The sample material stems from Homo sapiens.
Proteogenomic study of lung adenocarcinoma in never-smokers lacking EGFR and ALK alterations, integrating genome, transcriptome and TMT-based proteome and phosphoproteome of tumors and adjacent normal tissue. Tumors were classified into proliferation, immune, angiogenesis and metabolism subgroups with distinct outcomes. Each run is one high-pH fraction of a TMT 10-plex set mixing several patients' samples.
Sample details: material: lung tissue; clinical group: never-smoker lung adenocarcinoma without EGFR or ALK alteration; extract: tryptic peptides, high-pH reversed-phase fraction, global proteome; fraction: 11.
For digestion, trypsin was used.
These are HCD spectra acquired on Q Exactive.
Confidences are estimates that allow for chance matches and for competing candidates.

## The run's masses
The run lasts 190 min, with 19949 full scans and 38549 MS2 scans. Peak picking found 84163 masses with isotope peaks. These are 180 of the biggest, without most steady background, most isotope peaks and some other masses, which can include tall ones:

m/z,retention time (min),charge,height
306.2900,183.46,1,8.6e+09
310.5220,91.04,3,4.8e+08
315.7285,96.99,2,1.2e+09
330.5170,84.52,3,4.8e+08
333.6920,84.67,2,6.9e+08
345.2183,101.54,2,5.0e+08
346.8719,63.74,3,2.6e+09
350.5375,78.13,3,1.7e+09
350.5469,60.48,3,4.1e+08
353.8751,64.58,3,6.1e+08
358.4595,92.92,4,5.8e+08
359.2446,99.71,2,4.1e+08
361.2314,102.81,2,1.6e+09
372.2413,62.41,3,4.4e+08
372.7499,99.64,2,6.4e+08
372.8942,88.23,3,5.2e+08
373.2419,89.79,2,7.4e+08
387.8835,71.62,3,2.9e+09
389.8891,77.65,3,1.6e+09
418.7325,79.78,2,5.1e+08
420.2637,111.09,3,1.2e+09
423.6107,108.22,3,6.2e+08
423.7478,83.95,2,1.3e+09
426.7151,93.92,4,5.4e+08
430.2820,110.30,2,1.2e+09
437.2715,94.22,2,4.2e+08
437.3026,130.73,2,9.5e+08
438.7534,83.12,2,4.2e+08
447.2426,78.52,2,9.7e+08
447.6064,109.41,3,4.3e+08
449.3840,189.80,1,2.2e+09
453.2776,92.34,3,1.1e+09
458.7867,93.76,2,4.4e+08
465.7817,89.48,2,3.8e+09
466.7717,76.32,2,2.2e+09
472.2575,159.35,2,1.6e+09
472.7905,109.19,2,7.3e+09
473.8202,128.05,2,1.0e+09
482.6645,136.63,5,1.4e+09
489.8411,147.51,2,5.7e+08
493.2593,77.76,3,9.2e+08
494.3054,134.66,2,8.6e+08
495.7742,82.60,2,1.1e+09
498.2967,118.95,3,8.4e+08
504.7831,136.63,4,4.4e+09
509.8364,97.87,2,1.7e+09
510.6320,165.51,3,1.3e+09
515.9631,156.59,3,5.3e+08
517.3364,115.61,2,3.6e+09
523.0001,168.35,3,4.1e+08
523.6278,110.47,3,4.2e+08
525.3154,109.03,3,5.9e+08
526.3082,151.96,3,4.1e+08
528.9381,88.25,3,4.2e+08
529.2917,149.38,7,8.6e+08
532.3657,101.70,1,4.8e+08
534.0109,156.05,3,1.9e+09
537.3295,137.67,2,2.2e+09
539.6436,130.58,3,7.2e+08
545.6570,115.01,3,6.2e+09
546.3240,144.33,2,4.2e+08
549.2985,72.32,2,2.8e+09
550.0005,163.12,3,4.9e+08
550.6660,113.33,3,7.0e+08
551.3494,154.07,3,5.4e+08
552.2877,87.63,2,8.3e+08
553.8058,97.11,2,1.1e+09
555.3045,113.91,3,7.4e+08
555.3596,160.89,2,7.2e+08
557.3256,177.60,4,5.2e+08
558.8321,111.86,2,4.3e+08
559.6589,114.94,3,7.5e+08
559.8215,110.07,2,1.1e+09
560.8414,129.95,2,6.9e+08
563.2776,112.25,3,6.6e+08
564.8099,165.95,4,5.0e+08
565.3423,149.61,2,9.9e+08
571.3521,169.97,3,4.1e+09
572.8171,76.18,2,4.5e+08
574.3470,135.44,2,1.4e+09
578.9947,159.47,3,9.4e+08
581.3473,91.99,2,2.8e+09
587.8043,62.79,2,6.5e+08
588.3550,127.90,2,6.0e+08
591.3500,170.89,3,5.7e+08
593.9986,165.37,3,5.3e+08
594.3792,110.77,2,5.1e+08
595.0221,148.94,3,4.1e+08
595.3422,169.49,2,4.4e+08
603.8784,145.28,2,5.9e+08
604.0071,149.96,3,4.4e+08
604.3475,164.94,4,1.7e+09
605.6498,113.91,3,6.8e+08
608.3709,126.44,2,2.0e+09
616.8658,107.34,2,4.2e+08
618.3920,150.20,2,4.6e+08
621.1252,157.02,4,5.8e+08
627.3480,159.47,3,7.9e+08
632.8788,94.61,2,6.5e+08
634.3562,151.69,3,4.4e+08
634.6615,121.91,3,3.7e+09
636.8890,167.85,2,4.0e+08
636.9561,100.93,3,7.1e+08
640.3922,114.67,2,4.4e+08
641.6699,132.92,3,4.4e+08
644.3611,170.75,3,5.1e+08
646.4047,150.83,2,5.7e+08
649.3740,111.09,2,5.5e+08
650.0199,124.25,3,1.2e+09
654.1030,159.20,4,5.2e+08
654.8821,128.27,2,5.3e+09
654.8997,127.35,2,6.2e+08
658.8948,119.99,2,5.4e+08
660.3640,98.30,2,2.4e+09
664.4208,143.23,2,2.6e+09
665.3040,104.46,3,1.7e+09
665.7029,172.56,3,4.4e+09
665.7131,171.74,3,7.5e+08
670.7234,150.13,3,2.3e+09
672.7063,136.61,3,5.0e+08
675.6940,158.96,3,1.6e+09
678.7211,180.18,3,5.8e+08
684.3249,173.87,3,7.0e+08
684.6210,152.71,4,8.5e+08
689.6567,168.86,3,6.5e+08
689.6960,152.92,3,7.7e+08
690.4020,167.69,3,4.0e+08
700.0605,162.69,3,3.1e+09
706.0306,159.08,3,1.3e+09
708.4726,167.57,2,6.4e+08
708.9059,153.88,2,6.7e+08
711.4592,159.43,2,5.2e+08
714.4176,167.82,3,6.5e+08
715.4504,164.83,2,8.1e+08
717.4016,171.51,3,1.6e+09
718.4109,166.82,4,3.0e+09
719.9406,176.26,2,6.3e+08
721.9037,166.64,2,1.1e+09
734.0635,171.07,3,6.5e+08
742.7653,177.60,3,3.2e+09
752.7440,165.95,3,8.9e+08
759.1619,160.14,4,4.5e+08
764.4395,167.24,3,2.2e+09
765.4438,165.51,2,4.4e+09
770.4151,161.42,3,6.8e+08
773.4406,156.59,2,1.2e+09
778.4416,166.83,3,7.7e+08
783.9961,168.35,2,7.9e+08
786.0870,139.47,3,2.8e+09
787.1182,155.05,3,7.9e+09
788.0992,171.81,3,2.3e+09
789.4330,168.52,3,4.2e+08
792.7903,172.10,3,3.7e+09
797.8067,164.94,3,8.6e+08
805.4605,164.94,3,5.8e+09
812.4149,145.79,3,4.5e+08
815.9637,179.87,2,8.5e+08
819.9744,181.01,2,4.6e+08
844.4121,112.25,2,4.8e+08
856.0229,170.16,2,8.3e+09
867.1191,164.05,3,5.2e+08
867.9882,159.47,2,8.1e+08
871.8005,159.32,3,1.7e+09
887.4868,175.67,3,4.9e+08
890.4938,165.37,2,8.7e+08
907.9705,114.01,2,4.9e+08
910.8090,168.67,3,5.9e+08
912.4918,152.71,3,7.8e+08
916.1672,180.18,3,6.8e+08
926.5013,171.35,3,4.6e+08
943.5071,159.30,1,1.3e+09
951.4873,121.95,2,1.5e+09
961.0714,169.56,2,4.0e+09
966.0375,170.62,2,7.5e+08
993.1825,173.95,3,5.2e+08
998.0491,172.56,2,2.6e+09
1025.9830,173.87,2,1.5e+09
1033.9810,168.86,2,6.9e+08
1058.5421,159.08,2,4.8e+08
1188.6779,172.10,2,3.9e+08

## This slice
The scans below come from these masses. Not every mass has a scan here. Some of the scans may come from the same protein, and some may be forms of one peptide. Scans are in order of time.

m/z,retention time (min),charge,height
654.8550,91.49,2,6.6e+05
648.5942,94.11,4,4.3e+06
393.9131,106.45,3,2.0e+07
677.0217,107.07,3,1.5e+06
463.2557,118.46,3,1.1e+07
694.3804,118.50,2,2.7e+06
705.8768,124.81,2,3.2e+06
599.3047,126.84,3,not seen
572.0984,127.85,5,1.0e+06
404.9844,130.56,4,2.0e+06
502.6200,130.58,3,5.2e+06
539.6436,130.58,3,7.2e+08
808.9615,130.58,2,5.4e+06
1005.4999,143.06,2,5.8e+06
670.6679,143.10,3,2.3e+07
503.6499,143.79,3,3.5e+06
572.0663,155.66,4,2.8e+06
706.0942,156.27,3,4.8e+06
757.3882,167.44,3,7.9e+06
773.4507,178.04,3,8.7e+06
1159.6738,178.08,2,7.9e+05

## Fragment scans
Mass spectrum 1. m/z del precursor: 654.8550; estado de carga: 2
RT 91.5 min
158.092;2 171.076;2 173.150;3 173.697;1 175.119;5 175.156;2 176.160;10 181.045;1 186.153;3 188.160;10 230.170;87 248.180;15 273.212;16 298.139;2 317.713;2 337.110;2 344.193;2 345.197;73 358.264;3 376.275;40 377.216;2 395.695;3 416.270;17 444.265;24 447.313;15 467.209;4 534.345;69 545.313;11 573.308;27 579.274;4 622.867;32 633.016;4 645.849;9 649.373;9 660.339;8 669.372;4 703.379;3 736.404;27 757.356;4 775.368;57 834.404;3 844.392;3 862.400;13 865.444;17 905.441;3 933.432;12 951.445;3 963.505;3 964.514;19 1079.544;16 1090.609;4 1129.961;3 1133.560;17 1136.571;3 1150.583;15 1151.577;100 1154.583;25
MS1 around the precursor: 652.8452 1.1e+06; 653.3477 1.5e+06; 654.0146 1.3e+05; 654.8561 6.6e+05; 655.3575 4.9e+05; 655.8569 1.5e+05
Assignments: 230.170: whole tag | 345.197: b1 | 358.264: y1-H2O | 376.275: y1 | 416.270: a2 | 444.265: b2 | 447.313: y2 | 534.345: y3 | 545.313: a3 | 573.308: b3 | 645.849: prec-H2O++ | 649.373: y4 | 660.339: b4 | 736.404: y5 | 757.356: b5-H2O | 775.368: b5 | 834.404: a6 | 844.392: b6-H2O | 862.400: b6 | 865.444: y6 | 905.441: a7 | 933.432: b7 | 964.514: y7
Proposed peptides:
#1 (tmt)-DVESDSAK(tmt) [99%]

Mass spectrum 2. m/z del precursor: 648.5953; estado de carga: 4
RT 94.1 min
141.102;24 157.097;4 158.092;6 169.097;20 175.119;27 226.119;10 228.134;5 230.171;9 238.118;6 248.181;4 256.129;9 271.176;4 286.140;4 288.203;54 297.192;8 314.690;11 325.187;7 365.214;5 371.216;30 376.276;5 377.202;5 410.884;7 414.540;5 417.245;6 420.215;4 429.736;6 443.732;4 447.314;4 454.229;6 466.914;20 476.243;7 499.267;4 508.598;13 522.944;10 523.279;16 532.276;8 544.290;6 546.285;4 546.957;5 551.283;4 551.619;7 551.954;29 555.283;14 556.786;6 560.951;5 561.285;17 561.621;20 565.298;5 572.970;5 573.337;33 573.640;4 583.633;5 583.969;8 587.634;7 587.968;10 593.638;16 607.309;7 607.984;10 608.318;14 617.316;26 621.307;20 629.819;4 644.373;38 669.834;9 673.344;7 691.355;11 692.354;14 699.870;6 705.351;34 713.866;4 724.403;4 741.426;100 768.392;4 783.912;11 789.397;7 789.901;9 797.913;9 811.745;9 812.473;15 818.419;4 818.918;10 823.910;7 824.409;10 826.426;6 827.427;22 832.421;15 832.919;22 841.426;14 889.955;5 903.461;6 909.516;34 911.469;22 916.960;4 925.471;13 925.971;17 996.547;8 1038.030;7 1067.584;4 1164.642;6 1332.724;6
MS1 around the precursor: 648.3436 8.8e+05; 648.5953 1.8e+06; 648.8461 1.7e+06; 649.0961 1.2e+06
Assignments: 141.102: internal PA-CO | 157.097: internal GV | 158.092: y1-NH3 | 169.097: internal PA | 175.119: y1 | 226.119: internal PAG | 228.134: internal AGV | 230.171: whole tag | 238.118: internal PAS-H2O | 256.129: internal PAS | 271.176: y2-NH3 | 286.140: internal GVE | 288.203: y2 | 314.690: b4++ | 325.187: internal PAGV | 371.216: y7++ | 377.202: b8+++ | 417.245: y3 | 420.215: b9+++ | 443.732: b6++ | 454.229: internal PAGVE | 476.243: b11+++ | 508.598: b12+++ | 532.276: b13+++ | 556.786: b8-NH3++ | 561.285: b14+++ | 561.621: b14+++ M+1 | 565.298: b8++ | 573.337: y5 | 593.638: b15+++ | 617.316: b16+++ | 621.307: b9-NH3++ | 629.819: b9++ | 644.373: y6 | 669.834: b10-NH3++ | 673.344: b18+++ | 692.354: b19+++ | 705.351: b11-NH3++ | 713.866: b11++ | 724.403: y7-NH3 | 741.426: y7 | 768.392: b21+++ | 789.397: b13-NH3++ | 789.901: b13-NH3++ M+1 | 797.913: b13++ | 832.421: b14-H2O++ | 832.919: b14-NH3++ | 841.426: b14++ | 889.955: b15++ | 909.516: y9 | 916.960: b16-NH3++ | 925.471: b16++ | 925.971: b16++ M+1 | 996.547: y10 | 1038.030: b19++ | 1067.584: y11 | 1164.642: y12 | 1332.724: y14
Proposed peptides:
#1 (tmt)-GQGREESREPAPASPAPAGVEIR isolated at M+1 [99%]

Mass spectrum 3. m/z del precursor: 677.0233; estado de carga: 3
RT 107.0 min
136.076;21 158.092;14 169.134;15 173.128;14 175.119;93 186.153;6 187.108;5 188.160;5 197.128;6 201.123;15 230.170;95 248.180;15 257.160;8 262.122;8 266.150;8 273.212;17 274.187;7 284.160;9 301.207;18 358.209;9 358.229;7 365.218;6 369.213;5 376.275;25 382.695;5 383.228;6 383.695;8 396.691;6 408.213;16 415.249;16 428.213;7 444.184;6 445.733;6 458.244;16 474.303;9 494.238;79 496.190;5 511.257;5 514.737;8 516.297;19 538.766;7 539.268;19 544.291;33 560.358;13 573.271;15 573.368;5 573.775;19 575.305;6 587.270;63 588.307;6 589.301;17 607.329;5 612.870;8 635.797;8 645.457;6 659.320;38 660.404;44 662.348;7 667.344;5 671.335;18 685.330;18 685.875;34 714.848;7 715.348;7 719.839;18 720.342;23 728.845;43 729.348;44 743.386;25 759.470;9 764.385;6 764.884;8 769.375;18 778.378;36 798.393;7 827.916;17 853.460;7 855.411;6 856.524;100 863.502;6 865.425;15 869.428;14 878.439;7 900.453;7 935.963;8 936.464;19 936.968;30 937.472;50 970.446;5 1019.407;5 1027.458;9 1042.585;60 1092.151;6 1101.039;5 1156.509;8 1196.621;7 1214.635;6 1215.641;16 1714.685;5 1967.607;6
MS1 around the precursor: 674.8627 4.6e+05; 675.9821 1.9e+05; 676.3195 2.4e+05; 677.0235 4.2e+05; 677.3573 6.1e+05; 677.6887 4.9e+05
Assignments: 158.092: y1-NH3 | 169.134: internal PV-CO | 173.128: internal VT-CO | 175.119: y1 | 187.108: internal VS | 197.128: internal PV | 201.123: internal VT | 230.170: whole tag | 257.160: y2-NH3 | 266.150: internal PVS-H2O | 273.212: a1 | 274.187: y2 | 284.160: internal PVS | 301.207: b1 | 358.209: y3-NH3 | 358.229: b2 | 383.228: internal PVSV | 408.213: b6++ | 415.249: b3 | 428.213: b7-NH3++ | 444.184: internal DRGD | 474.303: y4 | 494.238: b8++ | 516.297: a4 | 544.291: b4 | 573.368: y5 | 587.270: b10++ | 635.797: b11++ | 659.320: b5 | 660.404: y6 | 685.330: b12++ | 685.875: y13++ | 719.839: b13-H2O++ | 720.342: b13-H2O++ M+1 | 728.845: b13++ | 729.348: b13++ M+1 | 743.386: y14++ | 759.470: y7 | 769.375: b14-H2O++ | 778.378: b14++ | 798.393: b6-NH3 | 827.916: b15++ | 855.411: b7-NH3 | 856.524: y8 | 869.428: b16-H2O++ | 878.439: b16++ | 970.446: b8-NH3 | 1027.458: b9-NH3 | 1042.585: y10 | 1156.509: b10-NH3 | 1196.621: y12-H2O | 1214.635: y12
Proposed peptides:
#1 (tmt)-AGGEDRGDGEPVSVVTVR [99%]

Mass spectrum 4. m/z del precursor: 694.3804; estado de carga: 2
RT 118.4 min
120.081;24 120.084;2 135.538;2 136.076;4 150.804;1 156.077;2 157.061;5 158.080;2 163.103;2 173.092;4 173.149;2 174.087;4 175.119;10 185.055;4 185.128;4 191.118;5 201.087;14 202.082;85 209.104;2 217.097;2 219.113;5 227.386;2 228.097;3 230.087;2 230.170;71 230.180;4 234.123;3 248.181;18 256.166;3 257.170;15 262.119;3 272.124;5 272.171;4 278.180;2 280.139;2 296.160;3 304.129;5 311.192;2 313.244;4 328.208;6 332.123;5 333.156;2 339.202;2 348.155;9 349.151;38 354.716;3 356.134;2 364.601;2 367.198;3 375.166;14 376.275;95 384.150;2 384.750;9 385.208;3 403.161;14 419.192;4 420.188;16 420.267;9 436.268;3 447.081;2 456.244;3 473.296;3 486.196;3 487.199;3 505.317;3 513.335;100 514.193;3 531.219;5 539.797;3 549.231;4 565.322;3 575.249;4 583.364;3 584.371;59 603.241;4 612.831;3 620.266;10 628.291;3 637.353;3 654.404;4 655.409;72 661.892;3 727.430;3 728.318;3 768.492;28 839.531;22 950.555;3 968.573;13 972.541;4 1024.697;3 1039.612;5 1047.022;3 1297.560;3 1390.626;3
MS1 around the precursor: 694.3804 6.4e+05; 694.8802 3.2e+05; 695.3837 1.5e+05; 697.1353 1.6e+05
Assignments: 120.081: F immonium | 173.092: internal AE-CO | 174.087: a2 | 185.055: b2-NH3 | 185.128: internal AL | 191.118: internal FA-CO | 201.087: internal AE | 202.082: b2 | 209.104: internal AH | 219.113: internal FA | 230.170: whole tag | 234.123: internal NF-CO | 256.166: internal ALA | 262.119: internal NF | 272.124: internal AEA | 280.139: internal AAH | 332.123: b3-NH3 | 333.156: internal NFA | 348.155: internal FAE | 349.151: b3 | 376.275: y1 | 384.750: y5++ | 385.208: internal AEAL | 403.161: b4-NH3 | 419.192: internal FAEA | 420.188: b4 | 420.267: y6++ | 513.335: y2 | 531.219: b5-H2O | 549.231: b5 | 584.371: y3 | 603.241: b6-NH3 | 620.266: b6 | 655.409: y4 | 768.492: y5 | 839.531: y6 | 950.555: y7-H2O | 968.573: y7 | 1039.612: y8
Proposed peptides:
#1 SNFAEALAAHK(tmt) [99%]

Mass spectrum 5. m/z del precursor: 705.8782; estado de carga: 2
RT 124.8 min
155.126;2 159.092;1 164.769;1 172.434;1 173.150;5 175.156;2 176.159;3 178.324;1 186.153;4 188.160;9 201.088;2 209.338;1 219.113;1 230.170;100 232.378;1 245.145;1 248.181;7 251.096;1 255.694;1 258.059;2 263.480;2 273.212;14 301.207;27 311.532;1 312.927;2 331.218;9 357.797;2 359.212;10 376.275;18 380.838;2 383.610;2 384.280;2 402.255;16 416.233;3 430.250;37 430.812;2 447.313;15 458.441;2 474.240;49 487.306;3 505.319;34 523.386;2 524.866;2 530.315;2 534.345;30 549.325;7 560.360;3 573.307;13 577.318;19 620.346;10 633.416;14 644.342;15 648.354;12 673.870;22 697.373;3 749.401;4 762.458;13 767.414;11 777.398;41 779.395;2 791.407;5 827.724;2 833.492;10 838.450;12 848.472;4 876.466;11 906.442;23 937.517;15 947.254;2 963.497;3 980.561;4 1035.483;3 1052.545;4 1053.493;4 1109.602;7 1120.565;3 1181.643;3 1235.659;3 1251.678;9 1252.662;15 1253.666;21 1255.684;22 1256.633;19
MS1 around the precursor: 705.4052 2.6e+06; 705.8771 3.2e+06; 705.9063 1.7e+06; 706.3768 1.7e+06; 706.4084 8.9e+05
Assignments: 230.170: whole tag | 331.218: a1 | 359.212: b1 | 376.275: y1 | 474.240: b2 | 487.306: y2-H2O | 505.319: y2 | 573.307: b3 | 620.346: y3 | 644.342: b4 | 749.401: y4-H2O | 767.414: y4 | 791.407: b5 | 838.450: y5 | 906.442: b6 | 937.517: y6 | 1035.483: b7 | 1052.545: y7
Proposed peptides:
#1 (tmt)-EDVAFDEK(tmt) [99%]

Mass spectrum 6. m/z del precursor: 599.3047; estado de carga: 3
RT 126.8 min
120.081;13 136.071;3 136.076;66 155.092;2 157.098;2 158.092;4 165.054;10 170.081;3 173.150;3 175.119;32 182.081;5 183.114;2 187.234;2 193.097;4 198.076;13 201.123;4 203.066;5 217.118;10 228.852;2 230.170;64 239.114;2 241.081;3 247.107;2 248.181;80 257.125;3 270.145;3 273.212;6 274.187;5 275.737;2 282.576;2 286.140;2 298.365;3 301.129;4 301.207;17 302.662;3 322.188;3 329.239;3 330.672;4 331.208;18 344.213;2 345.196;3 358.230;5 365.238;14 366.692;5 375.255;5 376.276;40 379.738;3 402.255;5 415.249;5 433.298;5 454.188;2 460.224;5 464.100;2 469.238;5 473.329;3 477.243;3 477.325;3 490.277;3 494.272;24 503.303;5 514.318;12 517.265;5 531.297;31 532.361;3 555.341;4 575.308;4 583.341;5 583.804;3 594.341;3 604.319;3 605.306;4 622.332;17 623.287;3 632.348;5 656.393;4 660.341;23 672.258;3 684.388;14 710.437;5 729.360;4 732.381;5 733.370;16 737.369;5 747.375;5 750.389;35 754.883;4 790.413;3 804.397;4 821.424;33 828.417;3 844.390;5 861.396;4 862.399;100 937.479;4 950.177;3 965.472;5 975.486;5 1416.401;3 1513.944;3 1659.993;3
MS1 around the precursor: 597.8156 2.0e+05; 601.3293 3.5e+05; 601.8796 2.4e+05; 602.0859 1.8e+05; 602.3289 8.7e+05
Assignments: 136.076: Y immonium | 157.098: internal GV | 158.092: y1-NH3 | 175.119: y1 | 203.066: internal SD | 230.170: whole tag | 257.125: internal QQ | 273.212: a1 | 274.187: y2 | 301.207: b1 | 331.208: y3 | 402.255: b2 | 477.243: y4-NH3 | 494.272: y4 | 503.303: a3 | 531.297: b3 | 605.306: y5-NH3 | 622.332: y5 | 632.348: a4 | 660.341: b4 | 729.360: b5-H2O | 747.375: b5 | 750.389: y6 | 804.397: y7-NH3 | 821.424: y7 | 844.390: b6-H2O | 862.399: b6 | 975.486: b7
Proposed peptides:
#1 (tmt)-ATEESDLAQQYGVR [99%]

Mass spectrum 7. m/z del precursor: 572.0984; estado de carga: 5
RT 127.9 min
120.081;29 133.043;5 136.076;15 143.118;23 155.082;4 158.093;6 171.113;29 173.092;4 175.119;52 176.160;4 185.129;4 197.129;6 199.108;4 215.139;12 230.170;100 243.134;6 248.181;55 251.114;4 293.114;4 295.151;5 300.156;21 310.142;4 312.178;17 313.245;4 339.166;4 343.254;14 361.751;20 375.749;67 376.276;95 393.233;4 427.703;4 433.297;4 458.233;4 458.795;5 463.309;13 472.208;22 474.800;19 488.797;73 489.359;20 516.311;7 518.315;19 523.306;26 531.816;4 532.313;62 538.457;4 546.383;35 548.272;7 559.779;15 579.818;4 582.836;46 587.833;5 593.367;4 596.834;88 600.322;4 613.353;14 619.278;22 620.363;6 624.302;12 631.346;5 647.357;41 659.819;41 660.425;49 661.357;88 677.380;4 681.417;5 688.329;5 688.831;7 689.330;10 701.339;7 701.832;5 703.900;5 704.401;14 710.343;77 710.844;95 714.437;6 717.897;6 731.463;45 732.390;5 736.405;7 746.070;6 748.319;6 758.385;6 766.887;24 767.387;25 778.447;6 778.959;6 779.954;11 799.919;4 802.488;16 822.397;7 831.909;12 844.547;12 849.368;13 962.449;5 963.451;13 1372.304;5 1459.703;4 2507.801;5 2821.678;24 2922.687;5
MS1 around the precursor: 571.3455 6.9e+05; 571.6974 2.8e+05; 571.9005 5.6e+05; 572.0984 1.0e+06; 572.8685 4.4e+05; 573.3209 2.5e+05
Assignments: 120.081: F immonium | 133.043: C(cam) immonium | 136.076: Y immonium | 155.082: internal TA-H2O | 158.093: y1-NH3 | 173.092: internal TA | 175.119: y1 | 197.129: internal LT-H2O | 215.139: internal LT | 230.170: whole tag | 243.134: internal EL | 295.151: y2-NH3 | 310.142: y4++ | 312.178: y2 | 375.749: b2++ | 393.233: b1 | 458.233: internal TAER | 472.208: y3 | 488.797: b4++ | 523.306: b5-H2O++ | 532.313: b5++ | 559.779: y8++ | 587.833: b6-H2O++ | 596.834: b6++ | 619.278: y4 | 624.302: y9++ | 631.346: b12+++ | 659.819: y10++ | 661.357: b7++ | 701.339: y11-H2O++ | 701.832: y11-NH3++ | 710.343: y11++ | 710.844: y11++ M+1 | 717.897: b8++ | 748.319: y5 | 766.887: y12++ | 767.387: y12++ M+1 | 822.397: y13-H2O++ | 849.368: y6 | 962.449: y7 | 963.451: y7 M+1
Proposed peptides:
#1 (tmt)-YK(tmt)PESEELTAERITEFC(cam)HR isolated at M+3 [99%]

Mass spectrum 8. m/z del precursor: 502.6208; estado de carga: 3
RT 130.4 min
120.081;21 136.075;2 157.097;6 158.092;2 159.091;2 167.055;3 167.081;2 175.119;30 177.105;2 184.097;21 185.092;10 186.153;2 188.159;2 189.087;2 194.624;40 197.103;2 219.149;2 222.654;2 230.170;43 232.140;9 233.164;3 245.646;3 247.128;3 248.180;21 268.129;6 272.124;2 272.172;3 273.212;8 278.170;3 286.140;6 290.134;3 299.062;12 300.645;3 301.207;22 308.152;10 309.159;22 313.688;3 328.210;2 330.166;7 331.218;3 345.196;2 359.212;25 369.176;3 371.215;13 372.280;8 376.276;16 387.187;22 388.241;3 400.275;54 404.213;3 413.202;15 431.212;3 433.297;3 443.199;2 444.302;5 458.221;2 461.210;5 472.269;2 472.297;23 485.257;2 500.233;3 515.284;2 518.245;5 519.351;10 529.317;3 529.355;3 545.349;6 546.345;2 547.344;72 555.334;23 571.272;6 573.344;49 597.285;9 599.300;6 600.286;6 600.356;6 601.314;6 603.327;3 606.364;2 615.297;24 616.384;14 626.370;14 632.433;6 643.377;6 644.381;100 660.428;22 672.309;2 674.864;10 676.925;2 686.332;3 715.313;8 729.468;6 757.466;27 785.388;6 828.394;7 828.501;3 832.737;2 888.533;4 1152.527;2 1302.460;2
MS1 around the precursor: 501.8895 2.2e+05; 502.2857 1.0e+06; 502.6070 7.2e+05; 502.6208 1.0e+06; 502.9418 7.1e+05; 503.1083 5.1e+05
Assignments: 120.081: F immonium | 158.092: y1-NH3 | 175.119: y1 | 194.624: y3++ | 230.170: whole tag | 273.212: a1 | 300.645: y5-NH3++ | 301.207: b1 | 309.159: y5++ | 331.218: y2 | 371.215: y3-NH3 | 372.280: a2 | 388.241: y3 | 400.275: b2 | 443.199: internal NDGR | 485.257: y4-H2O | 519.351: a3 | 547.344: b3 | 599.300: y5-H2O | 600.286: y5-NH3 | 632.433: a4 | 660.428: b4 | 715.313: y6-NH3 | 828.394: y7-NH3 | 888.533: b6
Proposed peptides:
#1 (tmt)-AVFILDNDGRR isolated at M+1 [99%]

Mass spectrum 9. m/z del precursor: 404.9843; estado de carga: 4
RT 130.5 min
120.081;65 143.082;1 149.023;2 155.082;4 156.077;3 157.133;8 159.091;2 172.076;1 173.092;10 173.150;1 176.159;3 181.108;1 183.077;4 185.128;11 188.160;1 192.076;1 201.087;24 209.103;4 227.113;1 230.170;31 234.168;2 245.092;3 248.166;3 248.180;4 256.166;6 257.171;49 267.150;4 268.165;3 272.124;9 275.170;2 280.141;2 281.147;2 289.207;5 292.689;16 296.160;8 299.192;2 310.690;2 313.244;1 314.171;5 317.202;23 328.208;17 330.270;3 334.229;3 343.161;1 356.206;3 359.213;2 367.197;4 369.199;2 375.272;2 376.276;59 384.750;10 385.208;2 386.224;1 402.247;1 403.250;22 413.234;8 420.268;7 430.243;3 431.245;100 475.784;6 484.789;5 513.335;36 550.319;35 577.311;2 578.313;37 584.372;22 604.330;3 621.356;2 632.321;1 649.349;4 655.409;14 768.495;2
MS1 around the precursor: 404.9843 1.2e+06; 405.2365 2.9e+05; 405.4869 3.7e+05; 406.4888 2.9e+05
Relative to scan 4, the neutral mass is about 229.16 Da heavier. Recurring here: scan 4's y1, y2, y3, y4, y5, y5++ and y6++. Shifted by that mass: that scan's b2 to 431.245, b3 to 578.313, b4 to 649.349.
Assignments: 120.081: F immonium | 143.082: internal AA | 157.133: internal AL-CO | 173.092: internal AE-CO | 181.108: internal AH-CO | 183.077: internal AE-H2O | 185.128: internal AL | 201.087: internal AE | 209.103: internal AH | 230.170: whole tag | 256.166: internal ALA | 257.171: y2++ | 272.124: internal AEA | 280.141: internal AAH | 289.207: a1 | 292.689: y3++ | 296.160: internal EAL-H2O | 314.171: internal EAL | 317.202: b1 | 328.208: y4++ | 376.276: y1 | 384.750: y5++ | 385.208: internal AEAL | 403.250: a2 | 413.234: b2-H2O | 420.268: y6++ | 431.245: b2 | 475.784: y7-H2O++ | 484.789: y7++ | 513.335: y2 | 550.319: a3 | 578.313: b3 | 584.372: y3 | 621.356: a4 | 632.321: b4-NH3 | 649.349: b4 | 655.409: y4 | 768.495: y5
Proposed peptides:
#1 (tmt)-SNFAEALAAHK(tmt) [99%]

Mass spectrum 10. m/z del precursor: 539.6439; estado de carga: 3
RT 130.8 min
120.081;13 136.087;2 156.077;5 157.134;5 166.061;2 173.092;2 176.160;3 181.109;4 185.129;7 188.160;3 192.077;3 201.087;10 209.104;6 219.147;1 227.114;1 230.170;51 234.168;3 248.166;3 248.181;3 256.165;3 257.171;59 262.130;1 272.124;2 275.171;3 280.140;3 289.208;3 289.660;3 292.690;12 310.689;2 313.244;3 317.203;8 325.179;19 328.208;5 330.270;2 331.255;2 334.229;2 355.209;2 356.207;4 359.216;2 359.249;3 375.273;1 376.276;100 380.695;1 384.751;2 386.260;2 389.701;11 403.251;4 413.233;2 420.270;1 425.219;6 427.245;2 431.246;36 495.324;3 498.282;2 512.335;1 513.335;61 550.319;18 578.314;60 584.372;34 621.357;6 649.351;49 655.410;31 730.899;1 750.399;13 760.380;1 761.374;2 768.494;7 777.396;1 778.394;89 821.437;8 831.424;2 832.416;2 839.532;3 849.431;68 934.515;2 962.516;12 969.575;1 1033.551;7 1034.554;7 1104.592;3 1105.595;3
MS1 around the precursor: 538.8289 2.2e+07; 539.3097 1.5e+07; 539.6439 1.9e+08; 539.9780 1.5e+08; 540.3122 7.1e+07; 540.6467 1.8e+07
The same neutral mass as scan 9, in a different charge state and at about the same time. Recurring here: scan 9's y2++, y3, y3++, y4, y4++, y5, y5++ and y6++.
Assignments: 120.081: F immonium | 157.134: internal AL-CO | 173.092: internal AE-CO | 181.109: internal AH-CO | 185.129: internal AL | 201.087: internal AE | 209.104: internal AH | 230.170: whole tag | 256.165: internal ALA | 257.171: y2++ | 272.124: internal AEA | 280.140: internal AAH | 289.208: a1 | 292.690: y3++ | 317.203: b1 | 328.208: y4++ | 359.249: y1-NH3 | 376.276: y1 | 384.751: y5++ | 403.251: a2 | 413.233: b2-H2O | 420.270: y6++ | 431.246: b2 | 495.324: y2-H2O | 513.335: y2 | 550.319: a3 | 578.314: b3 | 584.372: y3 | 621.357: a4 | 649.351: b4 | 655.410: y4 | 750.399: a5 | 760.380: b5-H2O | 761.374: b5-NH3 | 768.494: y5 | 778.394: b5 | 821.437: a6 | 831.424: b6-H2O | 839.532: y6 | 849.431: b6 | 934.515: a7 | 962.516: b7 | 1033.551: b8 | 1034.554: b8 M+1 | 1104.592: b9 | 1105.595: b9 M+1
Proposed peptides:
#1 (tmt)-SNFAEALAAHK(tmt) [99%]

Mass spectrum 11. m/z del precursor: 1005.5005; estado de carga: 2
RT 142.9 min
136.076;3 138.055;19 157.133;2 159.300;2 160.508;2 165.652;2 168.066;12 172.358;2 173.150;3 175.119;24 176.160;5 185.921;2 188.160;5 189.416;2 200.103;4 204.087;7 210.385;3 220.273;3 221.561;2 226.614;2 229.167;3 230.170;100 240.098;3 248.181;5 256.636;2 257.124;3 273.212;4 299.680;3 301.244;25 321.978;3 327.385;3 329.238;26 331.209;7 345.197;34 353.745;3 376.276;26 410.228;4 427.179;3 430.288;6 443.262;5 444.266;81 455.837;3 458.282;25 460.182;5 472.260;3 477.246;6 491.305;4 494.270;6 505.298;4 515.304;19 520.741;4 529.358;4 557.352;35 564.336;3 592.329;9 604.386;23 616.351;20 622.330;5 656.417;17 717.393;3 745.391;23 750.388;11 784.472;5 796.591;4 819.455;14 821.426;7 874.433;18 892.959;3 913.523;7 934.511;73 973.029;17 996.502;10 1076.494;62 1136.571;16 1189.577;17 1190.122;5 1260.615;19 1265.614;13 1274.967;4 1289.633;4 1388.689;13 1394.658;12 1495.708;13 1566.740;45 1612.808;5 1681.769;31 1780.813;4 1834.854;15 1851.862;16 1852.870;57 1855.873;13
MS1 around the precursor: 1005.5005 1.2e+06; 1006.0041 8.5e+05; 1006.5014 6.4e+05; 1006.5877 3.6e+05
Against scan 6, the neutral mass is about 214.09 Da heavier. The peaks in common include that scan's y1, y3, y4, y5, y6 and y7. Shifted by that mass: that scan's b1 to 515.304 (b3 here), b2 to 616.351 (b4 here), b3 to 745.391 (b5 here), b4 to 874.433 (b6 here), b6 to 1076.494 (b8 here).
Assignments: 136.076: Y immonium | 175.119: y1 | 200.103: internal AQ | 230.170: whole tag | 257.124: internal QQ | 301.244: a1 | 329.238: b1 | 331.209: y3 | 444.266: b2 | 477.246: y4-NH3 | 494.270: y4 | 515.304: b3 | 616.351: b4 | 622.330: y5 | 717.393: a5 | 745.391: b5 | 750.388: y6 | 821.426: y7 | 874.433: b6 | 934.511: y8 | 996.502: prec-H2O++ | 1076.494: b8 | 1136.571: y10 | 1189.577: b9 | 1260.615: b10 | 1265.614: y11 | 1394.658: y12 | 1495.708: y13 | 1566.740: y14 | 1681.769: y15
Proposed peptides:
#1 (tmt)-VDATEESDLAQQYGVR [99%]

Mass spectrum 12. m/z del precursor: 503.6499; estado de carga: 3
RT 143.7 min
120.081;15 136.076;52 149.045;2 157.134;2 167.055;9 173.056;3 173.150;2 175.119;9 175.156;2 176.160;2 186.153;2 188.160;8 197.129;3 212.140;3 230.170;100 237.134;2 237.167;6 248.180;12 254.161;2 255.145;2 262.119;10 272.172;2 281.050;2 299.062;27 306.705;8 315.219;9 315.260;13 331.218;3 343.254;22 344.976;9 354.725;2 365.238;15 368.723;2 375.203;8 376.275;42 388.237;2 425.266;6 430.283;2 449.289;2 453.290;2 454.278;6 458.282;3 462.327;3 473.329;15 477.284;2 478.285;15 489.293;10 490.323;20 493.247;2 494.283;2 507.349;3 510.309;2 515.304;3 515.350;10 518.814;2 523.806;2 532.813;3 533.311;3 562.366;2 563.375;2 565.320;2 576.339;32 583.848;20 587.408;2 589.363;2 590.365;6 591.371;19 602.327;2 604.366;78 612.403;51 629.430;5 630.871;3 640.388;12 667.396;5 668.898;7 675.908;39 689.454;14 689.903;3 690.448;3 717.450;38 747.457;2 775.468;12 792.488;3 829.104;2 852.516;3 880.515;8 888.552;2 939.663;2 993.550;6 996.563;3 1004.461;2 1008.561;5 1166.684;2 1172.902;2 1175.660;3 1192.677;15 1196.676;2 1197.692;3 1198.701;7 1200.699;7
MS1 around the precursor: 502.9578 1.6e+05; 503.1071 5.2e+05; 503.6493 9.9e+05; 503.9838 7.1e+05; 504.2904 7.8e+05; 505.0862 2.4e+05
Assignments: 120.081: F immonium | 136.076: Y immonium | 230.170: whole tag | 254.161: internal PR | 262.119: internal FN | 306.705: y3-NH3++ | 315.219: y3++ | 315.260: a1 | 343.254: b1 | 375.203: internal FNL | 376.275: y1 | 388.237: y4-NH3++ | 453.290: y5++ | 462.327: a2 | 490.323: b2 | 510.309: y6++ | 515.350: y2-NH3 | 583.848: y7++ | 604.366: b3 | 612.403: y3-NH3 | 629.430: y3 | 689.454: a4 | 717.450: b4 | 775.468: y4-NH3 | 792.488: y4 | 852.516: a5 | 880.515: b5 | 888.552: y5-NH3 | 1166.684: y7
Proposed peptides:
#1 (tmt)-IFNLYPRK(tmt) [99%]

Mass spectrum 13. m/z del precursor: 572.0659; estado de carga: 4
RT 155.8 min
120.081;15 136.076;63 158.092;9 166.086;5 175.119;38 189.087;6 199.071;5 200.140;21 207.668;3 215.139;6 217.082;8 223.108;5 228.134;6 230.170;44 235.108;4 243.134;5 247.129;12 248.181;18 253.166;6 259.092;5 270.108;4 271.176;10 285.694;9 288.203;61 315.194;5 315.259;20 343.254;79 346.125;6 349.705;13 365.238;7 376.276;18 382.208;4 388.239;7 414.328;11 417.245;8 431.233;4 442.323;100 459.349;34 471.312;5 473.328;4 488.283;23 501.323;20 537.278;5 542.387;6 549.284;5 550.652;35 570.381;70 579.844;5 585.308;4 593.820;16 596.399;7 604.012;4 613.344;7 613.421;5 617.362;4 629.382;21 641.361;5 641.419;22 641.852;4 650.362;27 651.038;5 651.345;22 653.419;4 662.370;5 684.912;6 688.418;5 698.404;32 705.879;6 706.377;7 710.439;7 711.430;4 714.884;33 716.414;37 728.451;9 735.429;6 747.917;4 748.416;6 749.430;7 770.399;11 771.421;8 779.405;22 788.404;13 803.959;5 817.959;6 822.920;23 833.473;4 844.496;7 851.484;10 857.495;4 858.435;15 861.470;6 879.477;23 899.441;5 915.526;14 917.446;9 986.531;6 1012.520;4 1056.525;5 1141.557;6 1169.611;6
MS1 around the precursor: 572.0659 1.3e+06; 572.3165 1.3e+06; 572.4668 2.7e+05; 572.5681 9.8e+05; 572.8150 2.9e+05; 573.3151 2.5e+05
Assignments: 136.076: Y immonium | 158.092: y1-NH3 | 175.119: y1 | 189.087: internal SE-CO | 199.071: internal SE-H2O | 200.140: internal VQ-CO | 215.139: internal EL-CO | 217.082: internal SE | 228.134: internal VQ | 230.170: whole tag | 235.108: internal YA | 243.134: internal EL | 259.092: internal EE | 271.176: y2-NH3 | 288.203: y2 | 315.259: a1 | 343.254: b1 | 346.125: internal SEE | 414.328: a2 | 417.245: y3 | 442.323: b2 | 488.283: y4 | 537.278: y8++ | 542.387: a3 | 570.381: b3 | 585.308: y9-NH3++ | 593.820: y9++ | 613.421: a4 | 641.361: y10-H2O++ | 641.419: b4 | 641.852: y10-NH3++ | 650.362: y10++ | 651.345: y5 | 684.912: b10++ | 705.879: y11-H2O++ | 706.377: y11-NH3++ | 710.439: b5-H2O | 711.430: b5-NH3 | 714.884: y11++ | 728.451: b5 | 749.430: b11++ | 770.399: y6-H2O | 779.405: y12++ | 788.404: y6 | 817.959: b12++ | 822.920: y13++ | 857.495: b6 | 858.435: y14++ | 899.441: y7-H2O | 917.446: y7 | 986.531: b7 | 1056.525: y8-NH3 | 1169.611: y9-NH3
Proposed peptides:
#1 (tmt)-LVQASEELLREHYAELR [99%]

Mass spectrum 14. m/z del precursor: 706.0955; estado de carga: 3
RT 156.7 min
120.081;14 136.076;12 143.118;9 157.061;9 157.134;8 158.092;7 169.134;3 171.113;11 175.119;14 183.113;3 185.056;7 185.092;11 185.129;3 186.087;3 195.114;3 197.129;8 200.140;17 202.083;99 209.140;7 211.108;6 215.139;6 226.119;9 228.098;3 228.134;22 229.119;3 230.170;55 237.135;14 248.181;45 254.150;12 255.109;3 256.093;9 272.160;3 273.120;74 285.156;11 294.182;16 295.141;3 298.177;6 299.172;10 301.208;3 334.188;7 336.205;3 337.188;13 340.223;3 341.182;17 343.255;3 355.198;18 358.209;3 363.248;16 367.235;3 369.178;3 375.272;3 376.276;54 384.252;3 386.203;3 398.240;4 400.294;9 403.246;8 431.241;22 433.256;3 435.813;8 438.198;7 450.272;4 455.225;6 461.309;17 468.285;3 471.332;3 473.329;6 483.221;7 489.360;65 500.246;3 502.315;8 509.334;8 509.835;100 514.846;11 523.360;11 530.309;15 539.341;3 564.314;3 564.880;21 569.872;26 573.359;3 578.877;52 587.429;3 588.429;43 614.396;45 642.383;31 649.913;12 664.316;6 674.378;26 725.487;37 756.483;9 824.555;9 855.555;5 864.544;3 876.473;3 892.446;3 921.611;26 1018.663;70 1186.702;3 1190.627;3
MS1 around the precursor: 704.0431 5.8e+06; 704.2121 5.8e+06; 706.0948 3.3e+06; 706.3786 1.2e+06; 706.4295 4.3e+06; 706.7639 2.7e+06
Assignments: 143.118: internal IG-CO | 157.134: internal AI-CO | 158.092: internal NA-CO | 169.134: internal PV-CO | 171.113: internal IG | 185.056: b2-NH3 | 185.129: internal AI | 186.087: internal NA | 195.114: internal PP | 197.129: internal PV | 200.140: internal IN-CO | 202.083: b2 | 209.140: internal VH-CO | 215.139: internal LT | 228.134: internal IN | 230.170: whole tag | 237.135: internal VH | 254.150: internal GLT-H2O | 255.109: b3-H2O | 256.093: b3-NH3 | 272.160: internal GLT | 273.120: b3 | 285.156: internal NIG | 294.182: internal PPV | 299.172: internal NAI | 334.188: internal PVH | 336.205: internal VHV | 358.209: a4 | 363.248: y4++ | 369.178: b4-NH3 | 376.276: y1 | 386.203: b4 | 398.240: internal INIG | 431.241: internal PPVH | 433.256: internal PVHV | 461.309: y6++ | 483.221: b5-NH3 | 489.360: y2 | 500.246: b5 | 509.835: y7++ | 530.309: internal PPVHV | 588.429: y3 | 725.487: y4 | 824.555: y5 | 921.611: y6 | 1018.663: y7
Proposed peptides:
#1 SNAINIGLTTLPPVHVIK(tmt) [99%]

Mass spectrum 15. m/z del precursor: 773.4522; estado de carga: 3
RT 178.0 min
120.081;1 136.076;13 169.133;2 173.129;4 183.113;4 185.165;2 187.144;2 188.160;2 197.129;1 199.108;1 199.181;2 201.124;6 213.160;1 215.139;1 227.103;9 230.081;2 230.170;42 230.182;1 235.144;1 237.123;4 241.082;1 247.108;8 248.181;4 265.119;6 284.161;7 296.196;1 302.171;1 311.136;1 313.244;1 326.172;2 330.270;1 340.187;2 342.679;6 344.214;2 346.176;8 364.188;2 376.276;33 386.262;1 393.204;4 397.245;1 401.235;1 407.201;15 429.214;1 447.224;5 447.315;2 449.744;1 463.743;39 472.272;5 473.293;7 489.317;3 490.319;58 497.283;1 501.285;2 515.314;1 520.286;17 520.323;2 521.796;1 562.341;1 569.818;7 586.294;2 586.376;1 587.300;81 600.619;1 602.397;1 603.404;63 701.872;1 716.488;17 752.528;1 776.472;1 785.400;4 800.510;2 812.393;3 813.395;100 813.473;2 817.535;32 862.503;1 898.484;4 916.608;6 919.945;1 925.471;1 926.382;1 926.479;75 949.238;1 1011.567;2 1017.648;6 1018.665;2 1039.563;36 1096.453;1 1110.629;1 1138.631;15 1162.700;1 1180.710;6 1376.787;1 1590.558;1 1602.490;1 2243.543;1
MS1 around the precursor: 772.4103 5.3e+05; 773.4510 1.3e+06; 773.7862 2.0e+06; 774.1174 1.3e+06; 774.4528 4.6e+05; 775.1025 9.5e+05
Assignments: 136.076: Y immonium | 173.129: internal TV-CO | 183.113: internal TV-H2O | 185.165: internal LV-CO | 187.144: internal TL-CO | 197.129: internal TL-H2O | 199.108: internal PE-CO | 201.124: internal TV | 213.160: internal LV | 215.139: internal TL | 227.103: internal PE | 230.170: whole tag | 237.123: internal YT-CO | 247.108: internal YT-H2O | 265.119: internal YT | 284.161: internal TVT-H2O | 302.171: internal TVT | 340.187: internal PEL | 344.214: b1 | 346.176: internal VYT-H2O | 364.188: internal VYT | 376.276: y1 | 401.235: b2 | 472.272: b3 | 473.293: y2-NH3 | 490.319: y2 | 586.376: y3-NH3 | 587.300: b4 | 603.404: y3 | 716.488: y4 | 785.400: a6 | 800.510: y5-NH3 | 813.395: b6 | 817.535: y5 | 898.484: a7 | 916.608: y6 | 926.479: b7 | 1011.567: a8 | 1017.648: y7 | 1039.563: b8 | 1138.631: b9 | 1162.700: y8-H2O | 1180.710: y8
Proposed peptides:
#1 (tmt)-NGADPELLVYTVTLINK(tmt) [99%]

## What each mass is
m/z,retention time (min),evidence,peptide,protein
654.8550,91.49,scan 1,(tmt)-DVESDSAK(tmt),P4HB
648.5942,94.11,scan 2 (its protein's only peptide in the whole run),(tmt)-GQGREESREPAPASPAPAGVEIR isolated at M+1,DPYSL3 (rests on one peptide)
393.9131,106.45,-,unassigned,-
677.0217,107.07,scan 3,(tmt)-AGGEDRGDGEPVSVVTVR,FHOD1
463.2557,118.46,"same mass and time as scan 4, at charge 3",SNFAEALAAHK(tmt),P4HB
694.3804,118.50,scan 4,SNFAEALAAHK(tmt),P4HB
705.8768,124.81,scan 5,(tmt)-EDVAFDEK(tmt),P4HB
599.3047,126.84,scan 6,(tmt)-ATEESDLAQQYGVR,P4HB
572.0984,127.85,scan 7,(tmt)-YK(tmt)PESEELTAERITEFC(cam)HR isolated at M+3,P4HB
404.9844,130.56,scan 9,(tmt)-SNFAEALAAHK(tmt),P4HB
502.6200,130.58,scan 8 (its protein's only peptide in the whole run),(tmt)-AVFILDNDGRR isolated at M+1,COPZ2 (rests on one peptide)
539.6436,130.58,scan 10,(tmt)-SNFAEALAAHK(tmt),P4HB
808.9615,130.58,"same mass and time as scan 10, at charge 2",(tmt)-SNFAEALAAHK(tmt),P4HB
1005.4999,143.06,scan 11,(tmt)-VDATEESDLAQQYGVR,P4HB
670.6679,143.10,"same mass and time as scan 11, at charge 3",(tmt)-VDATEESDLAQQYGVR,P4HB
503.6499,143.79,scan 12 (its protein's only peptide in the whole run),(tmt)-IFNLYPRK(tmt),DPYSL3 (or a close relative) (rests on one peptide)
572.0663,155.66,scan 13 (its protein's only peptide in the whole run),(tmt)-LVQASEELLREHYAELR,NME3 (rests on one peptide)
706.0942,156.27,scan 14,SNAINIGLTTLPPVHVIK(tmt),FHOD1
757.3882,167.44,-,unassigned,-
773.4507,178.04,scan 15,(tmt)-NGADPELLVYTVTLINK(tmt),FHOD1
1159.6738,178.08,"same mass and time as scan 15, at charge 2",(tmt)-NGADPELLVYTVTLINK(tmt),FHOD1

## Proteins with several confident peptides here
- Scans 1, 4, 5, 6, 7, 9, 10 and 11: 6 peptides of Protein disulfide-isomerase (P4HB, P07237). These scans cover residues 32-42, 82-97, 163-170, 327-345 and 378-385 of its 508 residues.
- Scans 2 and 12: 2 peptides of Isoform LCRMP-4 of Dihydropyrimidinase-related protein 3 (DPYSL3, Q14195-2). These scans cover residues 89-111 and 505-512 of its 684 residues. 1 of the peptides could also come from a close relative.
- Scans 3, 14 and 15: 3 peptides of FH1/FH2 domain-containing protein 1 (FHOD1, Q9Y613). These scans cover residues 2-19, 267-283 and 700-717 of its 1164 residues.